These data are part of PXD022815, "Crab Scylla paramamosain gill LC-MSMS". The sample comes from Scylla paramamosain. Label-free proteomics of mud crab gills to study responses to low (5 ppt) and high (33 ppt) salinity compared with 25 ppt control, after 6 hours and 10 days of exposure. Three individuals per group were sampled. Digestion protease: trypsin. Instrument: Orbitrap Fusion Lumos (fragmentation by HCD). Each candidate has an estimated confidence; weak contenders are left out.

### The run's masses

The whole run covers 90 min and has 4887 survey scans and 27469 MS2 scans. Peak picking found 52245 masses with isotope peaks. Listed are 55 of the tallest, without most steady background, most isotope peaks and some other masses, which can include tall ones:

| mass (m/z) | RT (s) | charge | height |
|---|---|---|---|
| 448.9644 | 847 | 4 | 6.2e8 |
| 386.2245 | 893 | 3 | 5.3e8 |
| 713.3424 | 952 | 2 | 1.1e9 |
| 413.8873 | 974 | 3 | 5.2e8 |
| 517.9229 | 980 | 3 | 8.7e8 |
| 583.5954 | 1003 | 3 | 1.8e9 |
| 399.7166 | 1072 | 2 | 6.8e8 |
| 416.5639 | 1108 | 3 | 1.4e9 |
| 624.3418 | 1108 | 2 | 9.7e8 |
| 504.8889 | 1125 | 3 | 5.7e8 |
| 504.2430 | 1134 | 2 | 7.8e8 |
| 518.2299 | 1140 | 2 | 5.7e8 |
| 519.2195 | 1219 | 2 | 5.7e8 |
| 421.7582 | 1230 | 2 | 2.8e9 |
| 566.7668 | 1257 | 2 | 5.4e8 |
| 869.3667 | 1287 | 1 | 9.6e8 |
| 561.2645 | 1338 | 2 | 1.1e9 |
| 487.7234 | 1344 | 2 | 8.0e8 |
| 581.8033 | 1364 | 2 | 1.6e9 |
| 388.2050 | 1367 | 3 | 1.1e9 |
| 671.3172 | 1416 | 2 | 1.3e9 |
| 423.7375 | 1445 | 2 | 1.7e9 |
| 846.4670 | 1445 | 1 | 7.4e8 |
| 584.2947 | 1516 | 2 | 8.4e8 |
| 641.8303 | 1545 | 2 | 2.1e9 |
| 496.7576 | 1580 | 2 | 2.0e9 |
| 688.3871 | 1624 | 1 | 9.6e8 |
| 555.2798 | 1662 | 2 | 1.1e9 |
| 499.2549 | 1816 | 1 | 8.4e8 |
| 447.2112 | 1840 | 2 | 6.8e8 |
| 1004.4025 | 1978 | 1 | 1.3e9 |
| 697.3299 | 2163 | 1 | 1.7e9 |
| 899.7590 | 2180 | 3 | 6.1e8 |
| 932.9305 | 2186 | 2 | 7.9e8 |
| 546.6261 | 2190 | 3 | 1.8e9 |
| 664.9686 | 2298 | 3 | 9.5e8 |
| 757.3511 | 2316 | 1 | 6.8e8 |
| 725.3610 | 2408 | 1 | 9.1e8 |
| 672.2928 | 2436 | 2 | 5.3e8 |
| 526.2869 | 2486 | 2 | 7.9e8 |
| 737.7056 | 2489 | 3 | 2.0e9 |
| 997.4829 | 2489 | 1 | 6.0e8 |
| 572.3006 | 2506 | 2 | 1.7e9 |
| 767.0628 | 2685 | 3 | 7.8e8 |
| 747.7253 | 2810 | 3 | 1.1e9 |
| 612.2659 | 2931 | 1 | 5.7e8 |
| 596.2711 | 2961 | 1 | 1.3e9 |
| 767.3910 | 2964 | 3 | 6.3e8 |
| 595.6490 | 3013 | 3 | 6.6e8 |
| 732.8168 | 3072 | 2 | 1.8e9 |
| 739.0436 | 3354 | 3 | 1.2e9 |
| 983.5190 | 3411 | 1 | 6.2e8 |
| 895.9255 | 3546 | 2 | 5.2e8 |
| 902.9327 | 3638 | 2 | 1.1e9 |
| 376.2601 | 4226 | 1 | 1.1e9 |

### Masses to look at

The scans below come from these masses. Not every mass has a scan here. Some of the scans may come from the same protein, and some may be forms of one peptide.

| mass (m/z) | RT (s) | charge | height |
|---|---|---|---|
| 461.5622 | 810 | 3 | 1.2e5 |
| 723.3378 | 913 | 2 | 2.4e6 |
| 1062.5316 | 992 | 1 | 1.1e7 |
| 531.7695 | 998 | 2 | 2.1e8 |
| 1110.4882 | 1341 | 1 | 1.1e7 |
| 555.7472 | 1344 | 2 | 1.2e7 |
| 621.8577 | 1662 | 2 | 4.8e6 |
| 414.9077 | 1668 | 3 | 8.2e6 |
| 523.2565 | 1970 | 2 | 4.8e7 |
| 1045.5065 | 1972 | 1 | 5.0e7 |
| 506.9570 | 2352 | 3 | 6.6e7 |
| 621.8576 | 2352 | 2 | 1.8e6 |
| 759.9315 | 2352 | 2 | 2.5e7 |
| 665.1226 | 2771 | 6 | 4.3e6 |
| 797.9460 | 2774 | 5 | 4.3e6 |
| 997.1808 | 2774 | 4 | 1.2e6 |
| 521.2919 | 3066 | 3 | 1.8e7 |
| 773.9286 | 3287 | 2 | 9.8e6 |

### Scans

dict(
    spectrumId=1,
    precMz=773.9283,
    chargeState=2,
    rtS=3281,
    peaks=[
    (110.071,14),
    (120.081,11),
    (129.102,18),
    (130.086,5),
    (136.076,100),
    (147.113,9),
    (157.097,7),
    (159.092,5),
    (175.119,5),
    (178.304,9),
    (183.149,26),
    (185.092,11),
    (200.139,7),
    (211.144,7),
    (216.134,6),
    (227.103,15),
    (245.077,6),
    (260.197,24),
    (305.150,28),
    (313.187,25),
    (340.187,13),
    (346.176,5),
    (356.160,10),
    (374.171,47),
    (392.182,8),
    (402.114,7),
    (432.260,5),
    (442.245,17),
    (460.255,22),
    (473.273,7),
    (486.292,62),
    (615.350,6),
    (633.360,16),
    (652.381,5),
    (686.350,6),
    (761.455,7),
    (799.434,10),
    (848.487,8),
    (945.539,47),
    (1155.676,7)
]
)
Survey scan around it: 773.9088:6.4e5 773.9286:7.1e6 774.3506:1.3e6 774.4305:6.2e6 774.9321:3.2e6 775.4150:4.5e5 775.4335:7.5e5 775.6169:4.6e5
Top candidate: [Formyl]-IYSPIPSKFPELK
Assignment confidence: highly likely
Protein: Tyrosinase copper-binding domain-containing protein (O3P69_004987, A0AAW0UCQ1)
Peaks accounted for: 120.08 is immonium F, 129.10 is y1-18, 130.09 is y1-17, 136.08 is immonium Y, 147.11 is y1, 157.10 is internal SP-28, 183.15 is internal PI-28, 185.09 is internal SP, 211.14 is internal PI, 216.13 is internal SK, 227.10 is internal PE, 260.20 is y2, 305.15 is b2, 313.19 is internal PSK, 340.19 is internal PEL, 374.17 is b3-18, 392.18 is b3, 460.26 is internal PSKF, 473.27 is y8^2, 486.29 is y4, 615.35 is y5-18, 633.36 is y5, 686.35 is internal PSKFPE, 761.46 is y6, 848.49 is y7, 945.54 is y8, 1155.68 is y10

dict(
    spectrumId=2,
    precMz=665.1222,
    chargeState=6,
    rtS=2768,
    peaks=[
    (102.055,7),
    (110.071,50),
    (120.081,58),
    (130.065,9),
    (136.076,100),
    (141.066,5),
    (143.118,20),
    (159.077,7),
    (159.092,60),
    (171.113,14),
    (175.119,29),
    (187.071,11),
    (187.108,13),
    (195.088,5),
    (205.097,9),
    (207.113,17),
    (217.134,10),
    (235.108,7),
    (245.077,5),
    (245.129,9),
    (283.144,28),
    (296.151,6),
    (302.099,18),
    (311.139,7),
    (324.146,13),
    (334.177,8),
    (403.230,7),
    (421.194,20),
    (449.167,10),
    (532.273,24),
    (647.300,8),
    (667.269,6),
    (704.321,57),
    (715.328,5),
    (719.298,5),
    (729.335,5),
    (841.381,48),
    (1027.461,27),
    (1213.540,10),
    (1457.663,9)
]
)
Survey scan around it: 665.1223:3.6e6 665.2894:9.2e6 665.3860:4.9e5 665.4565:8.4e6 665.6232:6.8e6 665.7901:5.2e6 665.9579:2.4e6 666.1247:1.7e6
Top candidate: VAYFGEDVGM[Oxidation]NSHHVHWHM[Oxidation]DFPFWWHGDEIDR
Assignment confidence: highly likely
Protein: Tyrosinase copper-binding domain-containing protein (O3P69_004987, A0AAW0UCQ1)
Peaks accounted for: 102.06 is immonium E, 110.07 is immonium H, 120.08 is immonium F, 136.08 is immonium Y, 143.12 is a2, 159.08 is internal GE-28, 159.09 is immonium W, 171.11 is b2, 175.12 is y1, 187.07 is internal GE, 195.09 is internal HG, 205.10 is internal FG, 207.11 is internal AY-28, 217.13 is internal FP-28, 235.11 is internal AY, 245.08 is internal ED, 245.13 is internal FP, 283.14 is internal YF-28, 296.15 is internal HW-28, 302.10 is internal GED, 311.14 is internal YF, 324.15 is internal HW, 334.18 is b3, 403.23 is y3, 421.19 is y7^2, 449.17 is internal FGED, 532.27 is y4, 647.30 is y5, 704.32 is y6, 729.34 is y11^2, 841.38 is y7, 1027.46 is y8, 1213.54 is y9, 1457.66 is y11

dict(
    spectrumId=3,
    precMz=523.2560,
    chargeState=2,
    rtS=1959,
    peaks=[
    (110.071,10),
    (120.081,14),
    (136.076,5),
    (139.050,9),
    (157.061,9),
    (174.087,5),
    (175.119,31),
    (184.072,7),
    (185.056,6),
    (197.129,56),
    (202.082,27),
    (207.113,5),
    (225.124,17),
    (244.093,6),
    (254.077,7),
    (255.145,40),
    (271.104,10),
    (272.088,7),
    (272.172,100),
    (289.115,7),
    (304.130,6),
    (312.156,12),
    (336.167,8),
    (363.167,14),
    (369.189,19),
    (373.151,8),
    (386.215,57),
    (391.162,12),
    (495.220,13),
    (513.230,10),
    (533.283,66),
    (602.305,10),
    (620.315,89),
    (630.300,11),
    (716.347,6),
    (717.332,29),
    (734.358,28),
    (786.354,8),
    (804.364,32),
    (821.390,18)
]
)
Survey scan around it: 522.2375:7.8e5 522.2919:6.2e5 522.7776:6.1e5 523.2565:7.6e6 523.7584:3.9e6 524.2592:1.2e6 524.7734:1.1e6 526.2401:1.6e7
Top candidate: [Gln->pyro-Glu]-QLSNSFNPR
Assignment confidence: almost certain
Protein: Tyrosinase copper-binding domain-containing protein (O3P69_004987, A0AAW0UCQ1)
Peaks accounted for: 120.08 is immonium F, 174.09 is internal SN-28, 175.12 is y1, 184.07 is internal SN-18, 197.13 is a2, 202.08 is internal SN, 207.11 is b2-18, 225.12 is b2, 255.15 is y2-17, 271.10 is internal SNS-18, 272.17 is y2, 289.12 is internal SNS, 312.16 is b3, 369.19 is y3-17, 386.22 is y3, 495.22 is b5-18, 513.23 is b5, 533.28 is y4, 602.31 is y5-18, 620.32 is y5, 716.35 is y6-18, 717.33 is y6-17, 734.36 is y6, 804.36 is y7-17, 821.39 is y7

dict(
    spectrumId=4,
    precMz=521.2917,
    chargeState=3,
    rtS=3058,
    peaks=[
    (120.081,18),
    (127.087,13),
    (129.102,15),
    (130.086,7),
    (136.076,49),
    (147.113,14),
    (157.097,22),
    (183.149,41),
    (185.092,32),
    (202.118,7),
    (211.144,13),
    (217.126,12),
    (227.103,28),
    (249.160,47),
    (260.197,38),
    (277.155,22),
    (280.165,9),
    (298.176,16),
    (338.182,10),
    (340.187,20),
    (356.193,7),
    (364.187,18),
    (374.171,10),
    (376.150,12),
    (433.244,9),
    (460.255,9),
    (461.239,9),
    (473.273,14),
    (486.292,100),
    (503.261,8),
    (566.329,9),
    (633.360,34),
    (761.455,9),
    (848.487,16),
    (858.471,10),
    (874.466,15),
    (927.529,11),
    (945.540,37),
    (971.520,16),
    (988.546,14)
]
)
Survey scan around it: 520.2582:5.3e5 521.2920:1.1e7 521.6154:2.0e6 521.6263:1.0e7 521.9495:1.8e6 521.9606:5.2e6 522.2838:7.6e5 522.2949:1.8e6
Top candidate: none found

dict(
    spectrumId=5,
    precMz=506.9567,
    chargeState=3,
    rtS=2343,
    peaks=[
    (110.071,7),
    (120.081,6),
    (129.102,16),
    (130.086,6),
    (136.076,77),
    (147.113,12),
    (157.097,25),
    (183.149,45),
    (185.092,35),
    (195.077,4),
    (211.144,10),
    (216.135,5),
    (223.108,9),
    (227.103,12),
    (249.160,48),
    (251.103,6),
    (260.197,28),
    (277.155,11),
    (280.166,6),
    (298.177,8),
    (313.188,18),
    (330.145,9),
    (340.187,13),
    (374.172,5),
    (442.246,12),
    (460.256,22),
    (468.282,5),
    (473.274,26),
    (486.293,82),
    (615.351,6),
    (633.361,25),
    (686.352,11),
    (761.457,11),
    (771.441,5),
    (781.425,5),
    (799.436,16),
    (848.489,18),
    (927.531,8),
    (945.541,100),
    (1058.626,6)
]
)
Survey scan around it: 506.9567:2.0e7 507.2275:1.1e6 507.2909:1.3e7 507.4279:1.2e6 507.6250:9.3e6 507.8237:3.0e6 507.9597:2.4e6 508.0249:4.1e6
Against scan 1, this peptide measures about 27.99 Da lighter. The peaks in common include scan 1's y1, y2, y4, y5, y6, y7, y8 and y8^2. Shifted by that mass: that scan's b2 to 277.16.
Top candidate: IYSPIPSKFPELK
Assignment confidence: almost certain
Protein: Tyrosinase copper-binding domain-containing protein (O3P69_004987, A0AAW0UCQ1)
Peaks accounted for: 120.08 is immonium F, 129.10 is y1-18, 130.09 is y1-17, 136.08 is immonium Y, 147.11 is y1, 157.10 is internal SP-28, 183.15 is internal PI-28, 185.09 is internal SP, 211.14 is internal PI, 216.14 is internal SK, 223.11 is internal YS-28, 227.10 is internal PE, 249.16 is a2, 251.10 is internal YS, 260.20 is y2, 277.16 is b2, 280.17 is internal SPI-18, 298.18 is internal SPI, 313.19 is internal PSK, 340.19 is internal PEL, 374.17 is internal FPE, 460.26 is internal PSKF, 468.28 is y4-18, 473.27 is y8^2, 486.29 is y4, 615.35 is y5-18, 633.36 is y5, 686.35 is internal PSKFPE, 761.46 is y6, 848.49 is y7, 927.53 is y8-18, 945.54 is y8, 1058.63 is y9

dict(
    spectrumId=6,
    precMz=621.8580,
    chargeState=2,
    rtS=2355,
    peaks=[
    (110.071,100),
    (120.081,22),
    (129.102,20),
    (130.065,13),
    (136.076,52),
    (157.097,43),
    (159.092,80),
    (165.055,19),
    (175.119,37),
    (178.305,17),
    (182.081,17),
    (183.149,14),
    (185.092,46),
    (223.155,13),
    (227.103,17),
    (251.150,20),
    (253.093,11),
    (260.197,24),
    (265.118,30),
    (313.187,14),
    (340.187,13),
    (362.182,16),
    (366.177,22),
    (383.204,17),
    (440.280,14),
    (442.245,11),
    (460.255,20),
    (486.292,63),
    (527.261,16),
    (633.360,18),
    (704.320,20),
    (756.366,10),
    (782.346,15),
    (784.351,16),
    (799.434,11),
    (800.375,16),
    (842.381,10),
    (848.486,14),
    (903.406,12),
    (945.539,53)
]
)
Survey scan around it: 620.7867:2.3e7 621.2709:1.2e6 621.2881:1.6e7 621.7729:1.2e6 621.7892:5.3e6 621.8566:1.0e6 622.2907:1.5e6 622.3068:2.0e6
Compared with scan 5, the neutral mass is about 276.15 Da lighter. The two peak together, so the shorter may have broken off the longer in the ion source. Shared peaks include scan 5's y2, y4, y5, y7 and y8.
Top candidate: SPIPSKFPELK
Assignment confidence: almost certain
Protein: Tyrosinase copper-binding domain-containing protein (O3P69_004987, A0AAW0UCQ1)
Peaks accounted for: 120.08 is immonium F, 129.10 is y1-18, 157.10 is a2, 185.09 is b2, 260.20 is y2, 313.19 is internal PSK, 340.19 is internal PEL, 460.26 is internal PSKF, 486.29 is y4, 633.36 is y5, 848.49 is y7, 945.54 is y8

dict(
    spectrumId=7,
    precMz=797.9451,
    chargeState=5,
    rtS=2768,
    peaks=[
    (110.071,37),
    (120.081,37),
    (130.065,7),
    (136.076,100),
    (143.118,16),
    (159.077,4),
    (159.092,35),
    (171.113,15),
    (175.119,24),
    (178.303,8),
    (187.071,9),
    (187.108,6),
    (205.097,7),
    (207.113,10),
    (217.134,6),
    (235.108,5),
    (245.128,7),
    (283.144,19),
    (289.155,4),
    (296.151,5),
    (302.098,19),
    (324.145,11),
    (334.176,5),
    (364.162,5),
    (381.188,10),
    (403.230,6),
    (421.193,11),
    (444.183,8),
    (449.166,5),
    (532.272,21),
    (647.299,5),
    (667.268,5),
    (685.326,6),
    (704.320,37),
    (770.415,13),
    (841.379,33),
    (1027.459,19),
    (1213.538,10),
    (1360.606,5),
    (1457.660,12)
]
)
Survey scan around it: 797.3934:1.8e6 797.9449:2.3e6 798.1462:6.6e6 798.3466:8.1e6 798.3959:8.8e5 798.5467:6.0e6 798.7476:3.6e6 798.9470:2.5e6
The same neutral mass as scan 2, in a different charge state and at about the same time. Recurring here: scan 2's y4, y5, y6, y7, y7^2, y8, y9 and y11.
Top candidate: VAYFGEDVGM[Oxidation]NSHHVHWHM[Oxidation]DFPFWWHGDEIDR
Assignment confidence: highly likely
Protein: Tyrosinase copper-binding domain-containing protein (O3P69_004987, A0AAW0UCQ1)
Peaks accounted for: 110.07 is immonium H, 120.08 is immonium F, 136.08 is immonium Y, 143.12 is a2, 159.08 is internal GE-28, 159.09 is immonium W, 171.11 is b2, 175.12 is y1, 187.07 is internal GE, 205.10 is internal FG, 207.11 is internal AY-28, 217.13 is internal FP-28, 235.11 is internal AY, 245.13 is internal FP, 296.15 is internal HW-28, 302.10 is internal GED, 324.15 is internal HW, 334.18 is b3, 403.23 is y3, 421.19 is y7^2, 449.17 is internal FGED, 532.27 is y4, 647.30 is y5, 704.32 is y6, 841.38 is y7, 1027.46 is y8, 1213.54 is y9, 1360.61 is y10, 1457.66 is y11

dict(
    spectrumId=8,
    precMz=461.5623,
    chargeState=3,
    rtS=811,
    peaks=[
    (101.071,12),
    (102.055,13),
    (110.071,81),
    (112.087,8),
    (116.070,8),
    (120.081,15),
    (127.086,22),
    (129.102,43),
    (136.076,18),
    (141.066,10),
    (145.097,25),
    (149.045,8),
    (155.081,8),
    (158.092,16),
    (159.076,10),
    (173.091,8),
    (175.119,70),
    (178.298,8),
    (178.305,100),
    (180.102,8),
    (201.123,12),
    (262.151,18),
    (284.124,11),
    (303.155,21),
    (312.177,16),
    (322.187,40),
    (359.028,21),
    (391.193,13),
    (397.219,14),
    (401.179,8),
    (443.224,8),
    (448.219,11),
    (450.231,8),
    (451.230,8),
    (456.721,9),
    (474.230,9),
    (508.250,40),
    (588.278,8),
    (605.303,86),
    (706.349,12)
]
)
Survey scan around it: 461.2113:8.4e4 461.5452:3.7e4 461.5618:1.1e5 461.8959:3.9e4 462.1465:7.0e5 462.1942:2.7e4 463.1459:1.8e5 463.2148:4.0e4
Top candidate: TAKM[Oxidation]TQTPGEFR
Assignment confidence: almost certain
Protein: Tyrosinase copper-binding domain-containing protein (O3P69_004987, A0AAW0UCQ1)
Peaks accounted for: 101.07 is immonium Q, 102.06 is immonium E, 112.09 is immonium R-17, 120.08 is immonium F, 145.10 is a2, 155.08 is b2-18, 158.09 is y1-17, 173.09 is b2, 175.12 is y1, 284.12 is internal PGE, 303.16 is y5^2, 322.19 is y2, 448.22 is b4, 451.23 is y3, 508.25 is y4, 588.28 is y5-17, 605.30 is y5, 706.35 is y6

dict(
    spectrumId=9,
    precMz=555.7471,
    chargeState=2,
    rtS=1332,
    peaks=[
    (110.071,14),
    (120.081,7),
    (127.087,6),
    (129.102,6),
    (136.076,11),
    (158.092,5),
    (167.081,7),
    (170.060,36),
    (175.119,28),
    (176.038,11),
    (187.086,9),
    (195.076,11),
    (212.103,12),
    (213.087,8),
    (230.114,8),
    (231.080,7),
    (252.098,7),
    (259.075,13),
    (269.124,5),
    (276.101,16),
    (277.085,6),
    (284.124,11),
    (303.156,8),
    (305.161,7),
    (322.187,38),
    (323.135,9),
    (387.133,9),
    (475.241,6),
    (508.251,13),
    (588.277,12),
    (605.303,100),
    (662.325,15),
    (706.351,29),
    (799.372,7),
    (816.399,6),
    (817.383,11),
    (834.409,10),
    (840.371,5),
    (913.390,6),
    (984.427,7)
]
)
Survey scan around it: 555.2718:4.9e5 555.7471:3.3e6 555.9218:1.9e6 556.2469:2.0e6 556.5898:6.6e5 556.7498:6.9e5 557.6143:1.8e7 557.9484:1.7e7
Compared with scan 8, the neutral mass is about 272.19 Da lighter. Shared peaks include that scan's y1, y2, y4, y5, y5^2 and y6. Shifted by that mass: scan 8's b4 to 176.04 (b1 here).
Top candidate: [Formyl]-M[Oxidation]TQTPGEFR
Assignment confidence: highly likely
Protein: Tyrosinase copper-binding domain-containing protein (O3P69_004987, A0AAW0UCQ1)
Peaks accounted for: 120.08 is immonium F, 158.09 is y1-17, 175.12 is y1, 176.04 is b1, 212.10 is internal TQ-18, 213.09 is b2-64, 230.11 is internal TQ, 259.08 is b2-18, 277.09 is b2, 284.12 is internal PGE, 303.16 is y5^2, 305.16 is y2-17, 322.19 is y2, 387.13 is b3-18, 508.25 is y4, 588.28 is y5-17, 605.30 is y5, 706.35 is y6, 816.40 is y7-18, 817.38 is y7-17, 834.41 is y7

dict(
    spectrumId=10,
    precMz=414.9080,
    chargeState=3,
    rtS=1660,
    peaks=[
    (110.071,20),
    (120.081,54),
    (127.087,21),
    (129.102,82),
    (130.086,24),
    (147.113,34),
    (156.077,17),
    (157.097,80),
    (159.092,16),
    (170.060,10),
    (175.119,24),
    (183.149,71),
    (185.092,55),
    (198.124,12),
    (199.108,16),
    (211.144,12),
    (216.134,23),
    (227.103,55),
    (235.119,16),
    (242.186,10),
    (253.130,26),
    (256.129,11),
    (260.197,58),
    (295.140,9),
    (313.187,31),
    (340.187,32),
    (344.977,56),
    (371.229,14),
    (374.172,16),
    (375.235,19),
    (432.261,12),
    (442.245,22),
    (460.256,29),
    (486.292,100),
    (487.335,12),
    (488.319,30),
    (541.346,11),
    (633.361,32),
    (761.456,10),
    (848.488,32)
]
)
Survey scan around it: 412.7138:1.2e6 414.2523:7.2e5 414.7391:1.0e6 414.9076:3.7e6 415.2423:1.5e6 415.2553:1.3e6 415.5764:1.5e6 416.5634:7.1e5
The same neutral mass as scan 6, in a different charge state, but 12 min earlier. The peaks in common include scan 6's b2, y2, y4, y5 and y7.
Top candidate: SPIPSKFPELK
Assignment confidence: almost certain
Protein: Tyrosinase copper-binding domain-containing protein (O3P69_004987, A0AAW0UCQ1)
Peaks accounted for: 120.08 is immonium F, 129.10 is y1-18, 130.09 is y1-17, 147.11 is y1, 157.10 is a2, 183.15 is internal PI-28, 185.09 is b2, 198.12 is internal SK-18, 199.11 is internal PE-28, 211.14 is internal PI, 216.13 is internal SK, 227.10 is internal PE, 242.19 is y2-18, 260.20 is y2, 313.19 is internal PSK, 340.19 is internal PEL, 371.23 is y3-18, 374.17 is internal FPE, 460.26 is internal PSKF, 486.29 is y4, 633.36 is y5, 761.46 is y6, 848.49 is y7

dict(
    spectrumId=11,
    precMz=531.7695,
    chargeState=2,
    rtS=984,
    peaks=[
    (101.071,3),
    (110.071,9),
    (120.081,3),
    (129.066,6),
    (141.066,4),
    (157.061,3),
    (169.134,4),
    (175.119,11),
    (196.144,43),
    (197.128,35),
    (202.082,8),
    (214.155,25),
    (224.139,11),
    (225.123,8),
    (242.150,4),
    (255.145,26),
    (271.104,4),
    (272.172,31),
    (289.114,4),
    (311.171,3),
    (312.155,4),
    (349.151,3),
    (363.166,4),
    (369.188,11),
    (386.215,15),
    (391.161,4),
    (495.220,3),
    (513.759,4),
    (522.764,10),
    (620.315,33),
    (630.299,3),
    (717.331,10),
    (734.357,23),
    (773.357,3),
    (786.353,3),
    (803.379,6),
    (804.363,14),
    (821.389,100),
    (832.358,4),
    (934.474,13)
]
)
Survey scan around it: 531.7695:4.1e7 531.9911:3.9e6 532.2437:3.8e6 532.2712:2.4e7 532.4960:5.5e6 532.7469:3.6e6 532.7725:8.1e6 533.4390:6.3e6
Relative to scan 3, this peptide measures about 17.03 Da heavier. Recurring here: scan 3's y1, y2, y3, y5, y6 and y7. Shifted by that mass: scan 3's b2 to 242.15.
Top candidate: QLSNSFNPR
Assignment confidence: almost certain
Protein: Tyrosinase copper-binding domain-containing protein (O3P69_004987, A0AAW0UCQ1)
Peaks accounted for: 101.07 is a1, 120.08 is immonium F, 175.12 is y1, 202.08 is internal SN, 214.16 is a2, 224.14 is b2-18, 225.12 is b2-17, 242.15 is b2, 255.15 is y2-17, 271.10 is internal SNS-18, 272.17 is y2, 289.11 is internal SNS, 311.17 is b3-18, 312.16 is b3-17, 349.15 is internal NSF, 369.19 is y3-17, 386.22 is y3, 522.76 is p-18^2, 620.32 is y5, 717.33 is y6-17, 734.36 is y6, 773.36 is b7-18, 803.38 is y7-18, 804.36 is y7-17, 821.39 is y7, 934.47 is y8

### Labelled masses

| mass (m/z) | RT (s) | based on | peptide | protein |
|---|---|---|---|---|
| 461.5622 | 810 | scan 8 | TAKM[Oxidation]TQTPGEFR | Tyrosinase copper-binding domain-containing protein (A0AAW0UCQ1) |
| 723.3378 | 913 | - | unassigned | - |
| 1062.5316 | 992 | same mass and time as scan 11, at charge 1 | QLSNSFNPR | Tyrosinase copper-binding domain-containing protein (A0AAW0UCQ1) |
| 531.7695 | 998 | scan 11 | QLSNSFNPR | Tyrosinase copper-binding domain-containing protein (A0AAW0UCQ1) |
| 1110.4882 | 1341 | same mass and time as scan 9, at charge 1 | [Formyl]-M[Oxidation]TQTPGEFR | Tyrosinase copper-binding domain-containing protein (A0AAW0UCQ1) |
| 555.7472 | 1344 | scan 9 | [Formyl]-M[Oxidation]TQTPGEFR | Tyrosinase copper-binding domain-containing protein (A0AAW0UCQ1) |
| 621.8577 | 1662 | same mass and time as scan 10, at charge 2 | SPIPSKFPELK | Tyrosinase copper-binding domain-containing protein (A0AAW0UCQ1) |
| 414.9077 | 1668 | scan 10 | SPIPSKFPELK | Tyrosinase copper-binding domain-containing protein (A0AAW0UCQ1) |
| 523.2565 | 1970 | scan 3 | [Gln->pyro-Glu]-QLSNSFNPR | Tyrosinase copper-binding domain-containing protein (A0AAW0UCQ1) |
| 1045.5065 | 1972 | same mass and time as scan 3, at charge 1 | [Gln->pyro-Glu]-QLSNSFNPR | Tyrosinase copper-binding domain-containing protein (A0AAW0UCQ1) |
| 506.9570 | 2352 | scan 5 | IYSPIPSKFPELK | Tyrosinase copper-binding domain-containing protein (A0AAW0UCQ1) |
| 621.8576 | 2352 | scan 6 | SPIPSKFPELK | Tyrosinase copper-binding domain-containing protein (A0AAW0UCQ1) |
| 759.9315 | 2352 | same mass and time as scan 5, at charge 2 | IYSPIPSKFPELK | Tyrosinase copper-binding domain-containing protein (A0AAW0UCQ1) |
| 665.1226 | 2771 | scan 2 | VAYFGEDVGM[Oxidation]NSHHVHWHM[Oxidation]DFPFWWHGDEIDR | Tyrosinase copper-binding domain-containing protein (A0AAW0UCQ1) |
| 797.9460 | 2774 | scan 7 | VAYFGEDVGM[Oxidation]NSHHVHWHM[Oxidation]DFPFWWHGDEIDR | Tyrosinase copper-binding domain-containing protein (A0AAW0UCQ1) |
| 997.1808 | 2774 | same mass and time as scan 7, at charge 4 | VAYFGEDVGM[Oxidation]NSHHVHWHM[Oxidation]DFPFWWHGDEIDR | Tyrosinase copper-binding domain-containing protein (A0AAW0UCQ1) |
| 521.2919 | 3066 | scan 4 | unassigned | - |
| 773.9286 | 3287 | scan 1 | [Formyl]-IYSPIPSKFPELK | Tyrosinase copper-binding domain-containing protein (A0AAW0UCQ1) |

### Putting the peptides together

- Scans 1, 2, 3, 5, 6, 7, 8, 9, 10 and 11: 6 peptides of Tyrosinase copper-binding domain-containing protein (O3P69_004987, A0AAW0UCQ1). These scans cover residues 35-56, 172-183 and 197-228 of its 664 residues.